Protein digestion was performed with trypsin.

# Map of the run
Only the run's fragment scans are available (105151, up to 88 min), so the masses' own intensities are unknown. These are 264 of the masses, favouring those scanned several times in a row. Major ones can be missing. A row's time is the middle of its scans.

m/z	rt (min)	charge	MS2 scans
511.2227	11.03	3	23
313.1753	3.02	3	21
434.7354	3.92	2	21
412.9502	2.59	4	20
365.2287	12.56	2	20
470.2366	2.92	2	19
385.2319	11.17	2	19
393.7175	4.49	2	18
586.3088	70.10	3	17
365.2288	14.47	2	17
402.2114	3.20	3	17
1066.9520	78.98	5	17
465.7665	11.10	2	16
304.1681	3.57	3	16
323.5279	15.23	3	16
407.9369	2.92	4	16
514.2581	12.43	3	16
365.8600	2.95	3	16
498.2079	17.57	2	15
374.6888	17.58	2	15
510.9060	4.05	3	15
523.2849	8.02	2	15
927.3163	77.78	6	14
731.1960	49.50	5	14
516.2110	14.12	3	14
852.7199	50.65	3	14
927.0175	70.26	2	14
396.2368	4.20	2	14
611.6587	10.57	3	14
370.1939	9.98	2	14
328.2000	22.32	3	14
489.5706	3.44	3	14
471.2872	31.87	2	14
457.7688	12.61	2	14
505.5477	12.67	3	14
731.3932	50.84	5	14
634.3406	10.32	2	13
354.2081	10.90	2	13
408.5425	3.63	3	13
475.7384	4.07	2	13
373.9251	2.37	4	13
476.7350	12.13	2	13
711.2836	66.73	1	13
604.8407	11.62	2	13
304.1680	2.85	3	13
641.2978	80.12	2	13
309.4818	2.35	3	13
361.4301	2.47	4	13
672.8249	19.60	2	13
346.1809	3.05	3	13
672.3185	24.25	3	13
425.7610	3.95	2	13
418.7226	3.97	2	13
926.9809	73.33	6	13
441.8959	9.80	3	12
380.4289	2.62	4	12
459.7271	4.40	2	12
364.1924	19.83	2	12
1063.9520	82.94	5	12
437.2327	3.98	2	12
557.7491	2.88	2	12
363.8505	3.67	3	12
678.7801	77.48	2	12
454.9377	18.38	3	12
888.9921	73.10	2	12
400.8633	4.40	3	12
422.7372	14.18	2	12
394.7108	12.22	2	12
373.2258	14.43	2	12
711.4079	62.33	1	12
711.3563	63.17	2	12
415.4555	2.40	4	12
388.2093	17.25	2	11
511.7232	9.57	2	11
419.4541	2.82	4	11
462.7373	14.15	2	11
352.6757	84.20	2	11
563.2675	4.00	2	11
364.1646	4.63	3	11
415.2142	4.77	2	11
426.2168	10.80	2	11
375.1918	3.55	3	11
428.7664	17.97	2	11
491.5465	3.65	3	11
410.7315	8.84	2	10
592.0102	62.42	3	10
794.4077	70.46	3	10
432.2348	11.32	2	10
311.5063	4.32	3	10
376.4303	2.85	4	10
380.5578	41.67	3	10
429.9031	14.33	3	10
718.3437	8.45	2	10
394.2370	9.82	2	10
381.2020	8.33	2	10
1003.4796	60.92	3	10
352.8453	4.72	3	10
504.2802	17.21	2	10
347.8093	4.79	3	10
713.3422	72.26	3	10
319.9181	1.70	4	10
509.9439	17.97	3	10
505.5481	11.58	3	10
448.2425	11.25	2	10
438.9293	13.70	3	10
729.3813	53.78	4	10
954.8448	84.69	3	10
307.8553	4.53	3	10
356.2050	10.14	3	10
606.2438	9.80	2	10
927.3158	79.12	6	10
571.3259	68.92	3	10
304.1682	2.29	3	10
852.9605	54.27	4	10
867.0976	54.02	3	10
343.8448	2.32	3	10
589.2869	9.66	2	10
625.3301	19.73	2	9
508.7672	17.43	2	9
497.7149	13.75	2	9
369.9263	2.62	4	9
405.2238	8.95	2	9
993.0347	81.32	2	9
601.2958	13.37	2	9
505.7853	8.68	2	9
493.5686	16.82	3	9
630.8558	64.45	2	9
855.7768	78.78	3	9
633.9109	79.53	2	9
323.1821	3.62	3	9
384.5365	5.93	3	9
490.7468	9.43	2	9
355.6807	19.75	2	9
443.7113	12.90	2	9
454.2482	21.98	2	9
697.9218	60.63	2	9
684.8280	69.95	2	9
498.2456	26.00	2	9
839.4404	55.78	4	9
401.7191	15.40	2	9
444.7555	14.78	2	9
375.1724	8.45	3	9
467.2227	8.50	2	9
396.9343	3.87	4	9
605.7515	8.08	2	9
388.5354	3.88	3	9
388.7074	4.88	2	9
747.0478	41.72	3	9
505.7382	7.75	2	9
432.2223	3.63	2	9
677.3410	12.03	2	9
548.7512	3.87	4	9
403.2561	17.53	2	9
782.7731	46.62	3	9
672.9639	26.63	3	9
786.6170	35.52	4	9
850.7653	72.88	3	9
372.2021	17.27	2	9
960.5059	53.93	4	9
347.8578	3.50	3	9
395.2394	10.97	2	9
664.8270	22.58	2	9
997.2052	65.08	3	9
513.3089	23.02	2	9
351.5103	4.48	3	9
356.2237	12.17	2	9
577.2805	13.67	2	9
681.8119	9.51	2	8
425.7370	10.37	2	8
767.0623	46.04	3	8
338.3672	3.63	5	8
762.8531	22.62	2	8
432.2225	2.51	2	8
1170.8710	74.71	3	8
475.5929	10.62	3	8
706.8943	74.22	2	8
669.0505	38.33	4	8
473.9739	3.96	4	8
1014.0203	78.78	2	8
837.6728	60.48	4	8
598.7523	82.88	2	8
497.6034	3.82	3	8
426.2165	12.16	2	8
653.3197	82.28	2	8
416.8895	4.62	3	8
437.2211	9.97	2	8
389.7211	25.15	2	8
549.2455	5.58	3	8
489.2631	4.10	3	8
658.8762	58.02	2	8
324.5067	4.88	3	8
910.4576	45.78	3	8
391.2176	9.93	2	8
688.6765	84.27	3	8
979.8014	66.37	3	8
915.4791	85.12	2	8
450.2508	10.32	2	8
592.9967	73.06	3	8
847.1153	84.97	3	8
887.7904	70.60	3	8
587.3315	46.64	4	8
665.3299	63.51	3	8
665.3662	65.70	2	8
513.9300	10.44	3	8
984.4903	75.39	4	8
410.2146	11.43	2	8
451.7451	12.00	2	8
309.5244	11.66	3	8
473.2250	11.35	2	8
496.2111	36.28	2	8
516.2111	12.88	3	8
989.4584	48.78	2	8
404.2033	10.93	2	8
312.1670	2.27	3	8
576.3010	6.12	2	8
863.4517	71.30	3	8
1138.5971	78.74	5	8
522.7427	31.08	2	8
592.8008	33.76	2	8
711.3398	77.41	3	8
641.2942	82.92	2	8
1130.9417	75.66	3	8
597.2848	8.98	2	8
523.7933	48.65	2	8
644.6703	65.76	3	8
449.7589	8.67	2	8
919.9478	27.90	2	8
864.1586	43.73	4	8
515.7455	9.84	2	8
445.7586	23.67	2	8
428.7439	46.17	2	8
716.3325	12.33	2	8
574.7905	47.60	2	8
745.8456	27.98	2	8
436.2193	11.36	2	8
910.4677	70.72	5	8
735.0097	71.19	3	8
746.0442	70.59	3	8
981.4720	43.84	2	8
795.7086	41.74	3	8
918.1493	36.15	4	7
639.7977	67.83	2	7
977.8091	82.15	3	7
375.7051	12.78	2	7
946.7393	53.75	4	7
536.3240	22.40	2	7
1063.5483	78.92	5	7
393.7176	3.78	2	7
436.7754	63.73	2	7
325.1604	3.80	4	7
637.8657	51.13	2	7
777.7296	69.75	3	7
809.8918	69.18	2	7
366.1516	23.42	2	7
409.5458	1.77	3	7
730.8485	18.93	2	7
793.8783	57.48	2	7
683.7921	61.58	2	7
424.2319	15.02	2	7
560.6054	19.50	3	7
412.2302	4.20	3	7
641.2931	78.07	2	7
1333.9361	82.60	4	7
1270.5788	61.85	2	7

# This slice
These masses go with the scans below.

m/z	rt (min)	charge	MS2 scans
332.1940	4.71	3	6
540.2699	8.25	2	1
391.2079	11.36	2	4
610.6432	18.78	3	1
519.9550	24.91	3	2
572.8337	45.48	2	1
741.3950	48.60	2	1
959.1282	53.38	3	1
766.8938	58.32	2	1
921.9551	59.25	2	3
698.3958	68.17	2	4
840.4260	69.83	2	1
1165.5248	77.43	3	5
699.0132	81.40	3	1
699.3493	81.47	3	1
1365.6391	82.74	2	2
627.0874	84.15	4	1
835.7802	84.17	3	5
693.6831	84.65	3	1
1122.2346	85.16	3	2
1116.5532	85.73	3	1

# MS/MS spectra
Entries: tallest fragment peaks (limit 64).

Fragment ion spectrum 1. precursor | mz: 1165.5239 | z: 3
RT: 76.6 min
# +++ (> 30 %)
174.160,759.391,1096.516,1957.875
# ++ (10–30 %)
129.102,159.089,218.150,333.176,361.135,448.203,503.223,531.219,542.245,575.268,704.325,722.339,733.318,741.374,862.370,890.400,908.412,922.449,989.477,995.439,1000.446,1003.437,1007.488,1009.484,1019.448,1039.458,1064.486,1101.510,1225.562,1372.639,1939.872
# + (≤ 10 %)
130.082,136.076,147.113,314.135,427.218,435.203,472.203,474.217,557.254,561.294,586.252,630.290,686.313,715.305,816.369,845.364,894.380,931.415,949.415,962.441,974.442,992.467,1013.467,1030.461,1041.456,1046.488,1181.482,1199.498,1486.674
Explained peaks: y1-H2O 129.102, imm(Y) 136.076, y1 147.113, imm(W) 159.089, y2 218.150, internal-PTD 314.135, y3 333.176, b4 361.135, internal-PTLD 427.218, internal-TFW 435.203, y4 448.203, internal-PTDGT 472.203, b5 474.217, internal-PTLDN(deam) 542.245, b6-H2O 557.254, y5 561.294, b6 575.268, b7-H2O 704.325, b7 722.339, y7-H2O 741.374, y7 759.391, b8-H2O 890.400, b8 908.412, y8 922.449, b9-H2O 989.477, y9-NH3 992.467, b9 1007.488, y9 1009.484, b10-H2O 1046.488, b10 1064.486, y10 1096.516, y11 1225.562, y12 1372.639, y13 1486.674, y18-H2O 1939.872, y18 1957.875
First choice: GSTDITFWVGETGWPTDGTNFESSYPTLDN(deam)AK
Estimated probability: 0.99

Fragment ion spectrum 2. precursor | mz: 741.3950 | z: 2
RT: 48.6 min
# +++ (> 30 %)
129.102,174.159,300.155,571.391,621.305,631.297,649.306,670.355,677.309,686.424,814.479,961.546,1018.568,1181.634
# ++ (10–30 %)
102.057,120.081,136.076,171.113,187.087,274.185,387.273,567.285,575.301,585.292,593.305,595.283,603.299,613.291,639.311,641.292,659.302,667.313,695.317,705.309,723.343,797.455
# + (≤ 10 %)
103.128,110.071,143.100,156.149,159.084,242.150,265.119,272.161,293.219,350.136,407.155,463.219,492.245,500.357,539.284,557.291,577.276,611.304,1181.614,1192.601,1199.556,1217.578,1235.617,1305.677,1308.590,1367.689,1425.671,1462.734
Explained peaks: imm(F) 120.081, internal-SDF 350.136, internal-SDFG 407.155, b4 463.219, a6 639.311, b6 667.313, y7-NH3 797.455, y7 814.479, y8 961.546, y9 1018.568, y12 1367.689
First choice: ISDFGFKVVDPTR with an M+1 precursor
Estimated probability: 0.35

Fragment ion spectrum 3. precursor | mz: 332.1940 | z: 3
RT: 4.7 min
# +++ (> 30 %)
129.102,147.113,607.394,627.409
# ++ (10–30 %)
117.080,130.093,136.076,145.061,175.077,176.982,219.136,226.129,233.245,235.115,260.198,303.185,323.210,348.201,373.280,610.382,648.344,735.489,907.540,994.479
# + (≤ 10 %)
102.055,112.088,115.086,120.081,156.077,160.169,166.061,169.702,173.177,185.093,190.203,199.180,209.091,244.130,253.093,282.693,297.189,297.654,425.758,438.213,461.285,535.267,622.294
Explained peaks: y1-H2O 129.102, b2 145.061, y1 147.113, y2 260.198, y8(3+) 303.185, internal-PHL 348.201, y3 373.280, y7(2+) 425.758, internal-PHLL 461.285, y5 607.394, b6 622.294, y6 735.489, y8 907.540
First choice: SGDKPHLLK
Estimated probability: 0.99

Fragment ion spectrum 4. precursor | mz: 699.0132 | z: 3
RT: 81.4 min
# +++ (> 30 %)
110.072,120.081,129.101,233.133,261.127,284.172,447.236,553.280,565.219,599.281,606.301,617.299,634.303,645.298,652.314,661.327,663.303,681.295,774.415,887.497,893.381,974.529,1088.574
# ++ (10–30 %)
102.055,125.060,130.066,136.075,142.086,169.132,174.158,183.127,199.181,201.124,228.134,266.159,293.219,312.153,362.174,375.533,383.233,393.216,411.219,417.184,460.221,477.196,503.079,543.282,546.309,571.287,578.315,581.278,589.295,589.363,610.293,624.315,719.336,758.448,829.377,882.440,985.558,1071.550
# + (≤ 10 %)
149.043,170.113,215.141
Explained peaks: imm(E) 102.055, imm(H) 110.072, y1-H2O 129.101, imm(Y) 136.075, a2 233.133, b2 261.127, y2-H2O 266.159, y2 284.172, b3 362.174, internal-LECA 417.184, y3 447.236, b4 477.196, y4 546.309, y5 661.327, b6 719.336, y6 774.415, b8-CH4SO 829.377, y7 887.497, b8 893.381, y8 974.529, y9-NH3 1071.550, y9 1088.574
First choice: M(ox)LTDLECAINSLIDVYHK with an M+1 precursor
Estimated probability: 0.99

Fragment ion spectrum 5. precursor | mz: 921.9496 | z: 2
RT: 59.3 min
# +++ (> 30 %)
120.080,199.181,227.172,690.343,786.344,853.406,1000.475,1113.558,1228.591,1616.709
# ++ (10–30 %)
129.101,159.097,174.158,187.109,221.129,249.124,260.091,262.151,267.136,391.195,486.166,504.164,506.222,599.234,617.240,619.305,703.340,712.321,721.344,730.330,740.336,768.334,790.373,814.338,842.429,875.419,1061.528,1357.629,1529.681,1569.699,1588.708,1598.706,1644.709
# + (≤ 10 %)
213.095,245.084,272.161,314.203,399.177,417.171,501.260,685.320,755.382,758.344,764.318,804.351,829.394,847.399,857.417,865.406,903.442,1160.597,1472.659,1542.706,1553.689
Explained peaks: imm(F) 120.080, a2 199.181, y2 262.151, y3 391.195, y4 506.222, y5 619.305, y6 690.343, b7-H2O 712.321, b7 730.330, y7 853.406, y15(2+) 865.406, y8 1000.475, y9 1113.558, y10 1228.591, y11 1357.629, y12 1472.659, y13 1529.681, y14-H2O 1598.706, y14 1616.709
First choice: LISGDEDLFYALDESR
Estimated probability: 0.90

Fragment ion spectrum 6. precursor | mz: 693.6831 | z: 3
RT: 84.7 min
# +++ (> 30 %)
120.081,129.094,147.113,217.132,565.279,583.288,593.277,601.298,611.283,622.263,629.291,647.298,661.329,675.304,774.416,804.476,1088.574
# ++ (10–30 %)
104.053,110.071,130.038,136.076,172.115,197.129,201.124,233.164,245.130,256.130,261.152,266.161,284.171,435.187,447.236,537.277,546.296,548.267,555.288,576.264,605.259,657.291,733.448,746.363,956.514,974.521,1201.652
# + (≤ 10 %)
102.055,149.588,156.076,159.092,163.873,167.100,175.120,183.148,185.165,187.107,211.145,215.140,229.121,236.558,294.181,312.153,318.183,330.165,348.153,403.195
Explained peaks: imm(E) 102.055, imm(M) 104.053, imm(H) 110.071, imm(Y) 136.076, y1 147.113, b2 245.130, y2-H2O 266.161, y2 284.171, internal-LTD-H2O 312.153, a3 318.183, internal-LTD 330.165, y3 447.236, y4 546.296, y5 661.329, y6 774.416, y8-H2O 956.514, y8 974.521, y9 1088.574, y10 1201.652
First choice: MLTDLECAINSLIDVYHK with an M+1 precursor
Estimated probability: 0.99

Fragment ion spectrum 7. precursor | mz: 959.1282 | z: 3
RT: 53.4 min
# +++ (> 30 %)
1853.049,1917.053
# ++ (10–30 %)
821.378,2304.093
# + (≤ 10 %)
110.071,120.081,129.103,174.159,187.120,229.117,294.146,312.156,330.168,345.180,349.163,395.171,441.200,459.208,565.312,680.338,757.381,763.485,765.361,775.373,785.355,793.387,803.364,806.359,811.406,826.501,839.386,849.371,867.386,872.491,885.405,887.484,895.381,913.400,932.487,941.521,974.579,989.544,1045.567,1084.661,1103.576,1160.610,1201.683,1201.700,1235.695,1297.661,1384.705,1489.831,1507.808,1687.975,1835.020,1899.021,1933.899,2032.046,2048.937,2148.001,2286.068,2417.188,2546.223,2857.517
Explained peaks: imm(H) 110.071, b3-H2O 312.156, b3 330.168, b4-H2O 441.200, b4 459.208, y4 565.312, y5 680.338, y13(2+) 757.381, y8 989.544, y9 1103.576, y10 1160.610, y11 1297.661, y12 1384.705, y17 1933.899, y18 2048.937, y19 2148.001, y21-H2O 2286.068, y21 2304.093, y22 2417.188, y23 2546.223
First choice: ETVEIGVVDYEAGESHGNPVIDYLNR
Estimated probability: 0.99

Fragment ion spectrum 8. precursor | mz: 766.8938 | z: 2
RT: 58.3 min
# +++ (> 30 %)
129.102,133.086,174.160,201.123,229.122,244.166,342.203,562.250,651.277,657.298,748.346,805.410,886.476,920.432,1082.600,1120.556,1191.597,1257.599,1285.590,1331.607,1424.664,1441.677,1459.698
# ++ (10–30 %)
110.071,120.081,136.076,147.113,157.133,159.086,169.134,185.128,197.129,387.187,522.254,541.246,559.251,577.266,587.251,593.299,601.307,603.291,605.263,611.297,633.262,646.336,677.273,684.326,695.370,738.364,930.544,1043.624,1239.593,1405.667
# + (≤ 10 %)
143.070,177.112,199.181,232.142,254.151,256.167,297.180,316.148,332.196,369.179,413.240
Explained peaks: y1-H2O 129.102, imm(Y) 136.076, y1 147.113, a2 201.123, b2 229.122, y2 244.166, internal-SLD 316.148, b3 342.203, internal-ASLD 387.187, b4 413.240, y4 522.254, internal-PSVYD 562.250, y7 805.410, y8 920.432, y10 1120.556, y11 1191.597
First choice: DLLASLDPSVYDPK
Estimated probability: 0.99

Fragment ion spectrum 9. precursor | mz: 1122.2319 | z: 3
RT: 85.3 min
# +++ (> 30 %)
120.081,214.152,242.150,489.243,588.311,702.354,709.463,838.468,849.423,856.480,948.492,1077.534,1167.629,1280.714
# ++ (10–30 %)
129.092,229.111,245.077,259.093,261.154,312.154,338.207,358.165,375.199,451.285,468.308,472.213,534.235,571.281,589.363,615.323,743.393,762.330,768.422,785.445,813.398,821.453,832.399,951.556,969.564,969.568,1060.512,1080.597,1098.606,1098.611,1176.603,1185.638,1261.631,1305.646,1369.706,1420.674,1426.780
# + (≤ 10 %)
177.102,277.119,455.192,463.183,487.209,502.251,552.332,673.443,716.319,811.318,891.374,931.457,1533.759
Explained peaks: imm(F) 120.081, a2 214.152, b2 242.150, internal-DE 245.077, internal-EE 259.093, y2 261.154, internal-FE 277.119, b3-NH3 338.207, y3 375.199, internal-GFEE 463.183, y4-NH3 472.213, y4 489.243, y5-NH3 571.281, y5 588.311, y6 702.354, b7-NH3 768.422, b7 785.445, y7-NH3 832.399, b8-H2O 838.468, y7 849.423, b8 856.480, y8-NH3 931.457, y8 948.492, b9-H2O 951.556, b9 969.564, y9-NH3 1060.512, y9 1077.534, b10-H2O 1080.597, b10 1098.606, b11-H2O 1167.629, y10 1176.603, b11 1185.638, b12-H2O 1280.714, y11 1305.646, y12 1420.674, b14 1426.780, y13 1533.759
First choice: QIIITDTALESIAGFEELDEVEVFNVNNNK
Estimated probability: 0.99

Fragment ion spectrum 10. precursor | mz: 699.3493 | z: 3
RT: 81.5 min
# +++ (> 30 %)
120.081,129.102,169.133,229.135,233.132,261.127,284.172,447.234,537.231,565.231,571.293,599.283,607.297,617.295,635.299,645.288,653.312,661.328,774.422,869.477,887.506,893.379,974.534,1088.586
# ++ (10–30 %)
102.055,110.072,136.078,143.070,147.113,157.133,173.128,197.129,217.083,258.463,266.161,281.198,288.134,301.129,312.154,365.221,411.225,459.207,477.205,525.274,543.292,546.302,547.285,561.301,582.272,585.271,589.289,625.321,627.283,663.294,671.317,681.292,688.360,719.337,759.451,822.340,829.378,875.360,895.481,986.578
Explained peaks: imm(E) 102.055, imm(H) 110.072, y1-H2O 129.102, imm(Y) 136.078, y1 147.113, b2-CH4SO 197.129, internal-TD 217.083, a2 233.132, b2 261.127, y2-H2O 266.161, y2 284.172, internal-YH 301.129, y3 447.234, internal-TDLE 459.207, b4 477.205, y4 546.302, y5 661.328, y12(2+) 688.360, b6 719.337, y6 774.422, b7 822.340, b8-CH4SO 829.378, y7-H2O 869.477, b8-H2O 875.360, y7 887.506, b8 893.379, y8 974.534, y9 1088.586
First choice: M(ox)LTDLECAINSLIDVYHK with an M+2 precursor
Estimated probability: 0.99

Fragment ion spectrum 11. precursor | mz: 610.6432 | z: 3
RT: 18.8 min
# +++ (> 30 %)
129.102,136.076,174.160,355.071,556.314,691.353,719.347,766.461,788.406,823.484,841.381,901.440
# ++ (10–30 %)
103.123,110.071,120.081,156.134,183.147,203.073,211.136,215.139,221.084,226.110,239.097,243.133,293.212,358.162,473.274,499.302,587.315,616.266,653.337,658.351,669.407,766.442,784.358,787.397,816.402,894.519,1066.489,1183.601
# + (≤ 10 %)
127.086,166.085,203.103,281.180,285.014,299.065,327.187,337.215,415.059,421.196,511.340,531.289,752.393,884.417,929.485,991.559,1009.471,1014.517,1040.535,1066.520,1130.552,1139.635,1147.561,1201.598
Explained peaks: y1-H2O 129.102, imm(Y) 136.076, y5 473.274, y6 587.315, y7 658.351, a7 691.353, b7 719.347, y8 787.397, a8 788.406, b8 816.402, y9-NH3 884.417, y9 901.440, b9 929.485, y10 1014.517
First choice: GRN(deam)GLGYPINEANPAASK
Estimated probability: 0.80

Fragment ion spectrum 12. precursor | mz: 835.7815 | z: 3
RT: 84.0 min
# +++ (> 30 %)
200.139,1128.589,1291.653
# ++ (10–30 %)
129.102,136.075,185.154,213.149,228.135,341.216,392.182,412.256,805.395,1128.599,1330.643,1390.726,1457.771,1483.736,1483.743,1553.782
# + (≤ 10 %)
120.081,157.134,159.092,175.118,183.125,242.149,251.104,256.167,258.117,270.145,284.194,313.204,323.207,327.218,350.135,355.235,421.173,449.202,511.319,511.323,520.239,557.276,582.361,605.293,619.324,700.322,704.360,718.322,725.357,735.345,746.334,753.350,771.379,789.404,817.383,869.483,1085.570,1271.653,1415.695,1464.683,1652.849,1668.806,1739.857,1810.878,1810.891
Explained peaks: imm(Y) 136.075, y1 175.118, a2 200.139, b2 228.135, internal-AVA 242.149, internal-AIA 256.167, internal-LAV 284.194, b3-H2O 323.207, b3 341.216, internal-ADY 350.135, internal-LAVA 355.235, b4 412.256, internal-AADY 421.173, internal-ADYV 449.202, b5 511.323, b6 582.361, y6 789.404, y9 1128.589, y10 1291.653, y11 1390.726, b14-NH3 1457.771, y12 1553.782, y13 1668.806, y14 1739.857, y15 1810.891
First choice: NLLAVAIAADYVYPEIEELKDR
Estimated probability: 0.99

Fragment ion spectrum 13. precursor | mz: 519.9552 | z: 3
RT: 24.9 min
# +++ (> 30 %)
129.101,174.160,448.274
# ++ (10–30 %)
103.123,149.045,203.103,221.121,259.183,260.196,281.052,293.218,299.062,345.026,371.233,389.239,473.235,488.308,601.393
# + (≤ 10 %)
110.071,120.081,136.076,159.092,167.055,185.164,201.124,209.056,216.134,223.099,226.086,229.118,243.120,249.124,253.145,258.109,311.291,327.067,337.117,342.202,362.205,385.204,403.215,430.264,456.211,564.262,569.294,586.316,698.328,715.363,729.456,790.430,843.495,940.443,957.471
Explained peaks: y1-H2O 129.101, b2 216.134, y2 260.196, y3-H2O 371.233, y3 389.239, y4 488.308, y5 601.393, y6 729.456, b8-NH3 940.443, b8 957.471
First choice: SKDQLEQQLVELK
Estimated probability: 0.99

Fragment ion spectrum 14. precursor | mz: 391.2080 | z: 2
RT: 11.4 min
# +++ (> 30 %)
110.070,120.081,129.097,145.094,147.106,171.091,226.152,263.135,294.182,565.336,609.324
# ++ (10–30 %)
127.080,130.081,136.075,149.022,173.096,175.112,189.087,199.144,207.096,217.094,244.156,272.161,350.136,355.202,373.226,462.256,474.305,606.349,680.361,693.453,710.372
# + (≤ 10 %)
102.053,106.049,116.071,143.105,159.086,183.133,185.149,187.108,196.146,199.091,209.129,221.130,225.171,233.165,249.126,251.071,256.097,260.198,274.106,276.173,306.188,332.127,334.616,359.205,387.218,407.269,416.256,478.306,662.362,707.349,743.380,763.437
Explained peaks: imm(F) 120.081, a2 189.087, y2-H2O 276.173, y2 294.182, y3 407.269, y4 478.306, y5 565.336, y6-H2O 662.362, y6 680.361
First choice: TDSALFK
Estimated probability: 0.85

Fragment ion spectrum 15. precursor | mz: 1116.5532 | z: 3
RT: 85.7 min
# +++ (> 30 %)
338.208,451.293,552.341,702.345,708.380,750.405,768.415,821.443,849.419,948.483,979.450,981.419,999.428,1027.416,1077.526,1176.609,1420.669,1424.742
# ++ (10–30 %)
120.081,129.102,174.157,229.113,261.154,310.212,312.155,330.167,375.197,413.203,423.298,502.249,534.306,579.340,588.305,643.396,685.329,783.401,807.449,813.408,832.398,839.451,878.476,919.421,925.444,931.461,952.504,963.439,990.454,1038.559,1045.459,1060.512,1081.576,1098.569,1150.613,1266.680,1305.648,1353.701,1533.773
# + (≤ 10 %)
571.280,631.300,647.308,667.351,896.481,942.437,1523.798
Against scan 9, the neutral mass is about 17.04 Da lighter. Recurring here: scan 9's y6, y7, y8, y9, y10, y11, y12 and y13. Shifted by that mass: scan 9's b7 to 768.415, b8 to 839.451, b10 to 1081.576.
Explained peaks: imm(F) 120.081, y1-H2O 129.102, y2 261.154, a3 310.212, internal-ITD-H2O 312.155, internal-ITD 330.167, b3 338.208, y3 375.197, a4 423.298, b4 451.293, b5 552.341, y5-NH3 571.280, y5 588.305, y6-NH3 685.329, y6 702.345, b7-H2O 750.405, b7 768.415, b8-H2O 821.443, y7-NH3 832.398, b8 839.451, y7 849.419, y8-NH3 931.461, y8 948.483, y9-NH3 1060.512, y9 1077.526, b10 1081.576, b11-H2O 1150.613, y10 1176.609, y11 1305.648, y12 1420.669, y13 1533.773
First choice: (pyro)-QIIITDTALESIAGFEELDEVEVFNVNNNK
Estimated probability: 0.99

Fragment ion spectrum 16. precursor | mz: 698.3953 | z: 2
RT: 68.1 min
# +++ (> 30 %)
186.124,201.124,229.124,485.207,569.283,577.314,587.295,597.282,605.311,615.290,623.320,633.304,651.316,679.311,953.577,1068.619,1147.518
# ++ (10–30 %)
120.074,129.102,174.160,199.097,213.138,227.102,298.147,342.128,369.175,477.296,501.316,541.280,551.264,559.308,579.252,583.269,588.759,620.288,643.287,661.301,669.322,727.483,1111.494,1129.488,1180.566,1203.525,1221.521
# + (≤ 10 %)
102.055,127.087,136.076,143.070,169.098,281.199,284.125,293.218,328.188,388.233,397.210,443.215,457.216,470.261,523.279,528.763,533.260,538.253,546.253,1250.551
Explained peaks: imm(E) 102.055, a2 201.124, b3 328.188, y3 388.233, b4 443.215, y8(2+) 477.296, y4 501.316, y6 727.483, y8 953.577, y9 1068.619
First choice: DLVDPELLLNVR
Estimated probability: 0.90

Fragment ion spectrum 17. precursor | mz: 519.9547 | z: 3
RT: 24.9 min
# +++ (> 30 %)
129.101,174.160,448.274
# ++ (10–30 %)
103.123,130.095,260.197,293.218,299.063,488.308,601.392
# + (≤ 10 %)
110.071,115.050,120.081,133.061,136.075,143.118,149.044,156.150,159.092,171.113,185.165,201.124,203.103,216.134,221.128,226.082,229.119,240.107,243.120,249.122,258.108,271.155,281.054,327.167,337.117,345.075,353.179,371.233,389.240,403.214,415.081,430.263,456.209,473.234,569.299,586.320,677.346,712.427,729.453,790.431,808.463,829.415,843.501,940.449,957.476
Same precursor as scan 13 and at about the same time. The peaks in common include that scan's b2, y2, y3, y4, y5 and y6.
Explained peaks: y1-H2O 129.101, b2 216.134, y2 260.197, y3-H2O 371.233, y3 389.240, y4 488.308, y5 601.392, y6-NH3 712.427, y6 729.453
First choice: SKDQLEQQLVELK
Estimated probability: 0.99

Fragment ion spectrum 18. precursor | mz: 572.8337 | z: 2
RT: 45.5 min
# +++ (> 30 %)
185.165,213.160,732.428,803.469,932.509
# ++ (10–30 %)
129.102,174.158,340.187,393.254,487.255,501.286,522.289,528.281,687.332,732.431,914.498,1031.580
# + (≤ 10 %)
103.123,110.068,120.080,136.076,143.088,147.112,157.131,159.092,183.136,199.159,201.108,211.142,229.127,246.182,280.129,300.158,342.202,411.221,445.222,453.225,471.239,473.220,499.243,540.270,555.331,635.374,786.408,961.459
Explained peaks: imm(F) 120.080, y1-H2O 129.102, y1 147.112, a2 185.165, internal-PL 211.142, b2 213.160, y2 246.182, internal-VEA 300.158, internal-PLE 340.187, b3 342.202, y3 393.254, internal-EAPL 411.221, internal-PLEF 487.255, y4 522.289, y5 635.374, y6 732.428, y7 803.469, y8-H2O 914.498, y8 932.509, y9 1031.580
First choice: LVEAPLEFVK
Estimated probability: 0.99

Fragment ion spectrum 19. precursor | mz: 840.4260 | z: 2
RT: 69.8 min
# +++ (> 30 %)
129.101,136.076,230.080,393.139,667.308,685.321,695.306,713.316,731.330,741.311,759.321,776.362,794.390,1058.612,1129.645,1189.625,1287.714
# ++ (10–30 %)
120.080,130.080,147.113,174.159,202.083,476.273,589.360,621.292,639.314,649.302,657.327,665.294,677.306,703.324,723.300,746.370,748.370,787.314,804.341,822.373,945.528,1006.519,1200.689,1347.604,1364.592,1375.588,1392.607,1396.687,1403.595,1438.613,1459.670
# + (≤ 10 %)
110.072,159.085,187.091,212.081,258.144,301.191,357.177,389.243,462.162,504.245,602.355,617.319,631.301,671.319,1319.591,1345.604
Explained peaks: y1-H2O 129.101, imm(Y) 136.076, y1 147.113, a2 202.083, b2 230.080, y2-H2O 258.144, internal-LDQ 357.177, y3 389.243, b3 393.139, b4-H2O 462.162, y4 476.273, y5 589.360, y8 945.528, y9 1058.612, y10 1129.645, y11 1200.689, y12 1287.714
First choice: NDYSAALDQLLSLEK
Estimated probability: 0.99

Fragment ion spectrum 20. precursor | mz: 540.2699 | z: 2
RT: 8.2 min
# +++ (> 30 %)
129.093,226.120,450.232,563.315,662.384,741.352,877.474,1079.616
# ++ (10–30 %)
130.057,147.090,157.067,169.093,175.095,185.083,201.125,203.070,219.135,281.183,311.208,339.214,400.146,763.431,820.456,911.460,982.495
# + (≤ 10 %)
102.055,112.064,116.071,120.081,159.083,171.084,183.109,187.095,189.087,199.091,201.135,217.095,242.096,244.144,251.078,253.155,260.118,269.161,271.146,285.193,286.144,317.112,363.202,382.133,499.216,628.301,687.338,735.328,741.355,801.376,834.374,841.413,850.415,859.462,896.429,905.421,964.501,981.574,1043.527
Explained peaks: b4 317.112, y3 363.202, b5-H2O 400.146, y4 450.232, b6-H2O 499.216, y5 563.315, y6 662.384, y7 763.431, y8 820.456, y9-H2O 859.462, y9 877.474, b10 905.421, y10 964.501
First choice: N(deam)SGGTVLSSTR
Estimated probability: 0.99

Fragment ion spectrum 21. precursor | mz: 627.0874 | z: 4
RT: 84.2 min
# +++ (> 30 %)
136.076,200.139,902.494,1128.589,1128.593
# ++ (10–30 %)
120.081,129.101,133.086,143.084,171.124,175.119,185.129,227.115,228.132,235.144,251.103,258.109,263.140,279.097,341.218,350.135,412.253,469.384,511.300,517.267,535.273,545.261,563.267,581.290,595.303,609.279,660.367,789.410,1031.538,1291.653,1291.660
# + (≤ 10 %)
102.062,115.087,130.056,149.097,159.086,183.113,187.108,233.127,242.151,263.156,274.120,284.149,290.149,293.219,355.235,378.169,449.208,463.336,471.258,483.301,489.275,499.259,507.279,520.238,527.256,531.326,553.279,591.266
Same neutral mass as scan 12, at another charge and at about the same time. Recurring here: scan 12's b2, b3, b4, y1, y6, y9 and y10.
Explained peaks: imm(Y) 136.076, y1 175.119, internal-LA 185.129, a2 200.139, b2 228.132, internal-YV-CO 235.144, internal-AVA 242.151, internal-DY-CO 251.103, internal-AAD 258.109, internal-YV 263.140, internal-DY 279.097, y2 290.149, b3 341.218, internal-ADY 350.135, internal-LAVA 355.235, b4 412.253, y4 531.326, y5 660.367, y6 789.410, y7 902.494, y8 1031.538, y9 1128.589, y10 1291.653
First choice: NLLAVAIAADYVYPEIEELKDR
Estimated probability: 0.99

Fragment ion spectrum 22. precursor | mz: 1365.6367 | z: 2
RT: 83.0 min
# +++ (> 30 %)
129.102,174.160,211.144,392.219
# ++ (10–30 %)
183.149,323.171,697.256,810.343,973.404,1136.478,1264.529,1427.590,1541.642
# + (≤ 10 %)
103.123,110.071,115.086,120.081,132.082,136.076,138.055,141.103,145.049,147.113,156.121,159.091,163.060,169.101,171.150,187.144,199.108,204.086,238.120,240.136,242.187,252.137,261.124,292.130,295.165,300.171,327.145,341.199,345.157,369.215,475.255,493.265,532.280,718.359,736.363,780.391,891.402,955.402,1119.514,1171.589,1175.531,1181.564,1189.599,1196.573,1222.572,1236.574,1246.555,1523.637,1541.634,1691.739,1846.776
Explained peaks: imm(H) 110.071, imm(Y) 136.076, imm(W) 159.091, internal-PAA 240.136, y2 295.165, internal-WGT-H2O 327.145, internal-WGT 345.157, internal-GTPL 369.215, y3 392.219, y4-H2O 475.255, y4 493.265, y5-H2O 532.280, b5 697.256, y6-H2O 718.359, y6 736.363, b6 810.343, b7-H2O 955.402, b7 973.404, b8 1136.478, b9 1264.529, b10 1427.590, b11-H2O 1523.637, b11 1541.634
First choice: EEDWHLYYQYNPAATIWGTPLY
Estimated probability: 0.90

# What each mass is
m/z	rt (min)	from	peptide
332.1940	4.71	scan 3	SGDKPHLLK
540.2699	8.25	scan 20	N(deam)SGGTVLSSTR
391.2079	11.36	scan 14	TDSALFK
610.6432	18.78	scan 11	GRN(deam)GLGYPINEANPAASK (uncertain)
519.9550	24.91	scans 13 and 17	SKDQLEQQLVELK
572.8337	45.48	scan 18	LVEAPLEFVK
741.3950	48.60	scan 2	ISDFGFKVVDPTR with an M+1 precursor (only a guess)
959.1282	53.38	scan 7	ETVEIGVVDYEAGESHGNPVIDYLNR
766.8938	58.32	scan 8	DLLASLDPSVYDPK
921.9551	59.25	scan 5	LISGDEDLFYALDESR
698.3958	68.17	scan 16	DLVDPELLLNVR
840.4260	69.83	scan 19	NDYSAALDQLLSLEK
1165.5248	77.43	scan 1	GSTDITFWVGETGWPTDGTNFESSYPTLDN(deam)AK
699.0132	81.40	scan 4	M(ox)LTDLECAINSLIDVYHK with an M+1 precursor
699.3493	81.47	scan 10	M(ox)LTDLECAINSLIDVYHK with an M+2 precursor
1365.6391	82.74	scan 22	EEDWHLYYQYNPAATIWGTPLY
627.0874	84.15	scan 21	NLLAVAIAADYVYPEIEELKDR
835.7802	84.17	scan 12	NLLAVAIAADYVYPEIEELKDR
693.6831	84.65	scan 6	MLTDLECAINSLIDVYHK with an M+1 precursor
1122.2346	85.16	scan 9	QIIITDTALESIAGFEELDEVEVFNVNNNK
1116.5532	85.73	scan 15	(pyro)-QIIITDTALESIAGFEELDEVEVFNVNNNK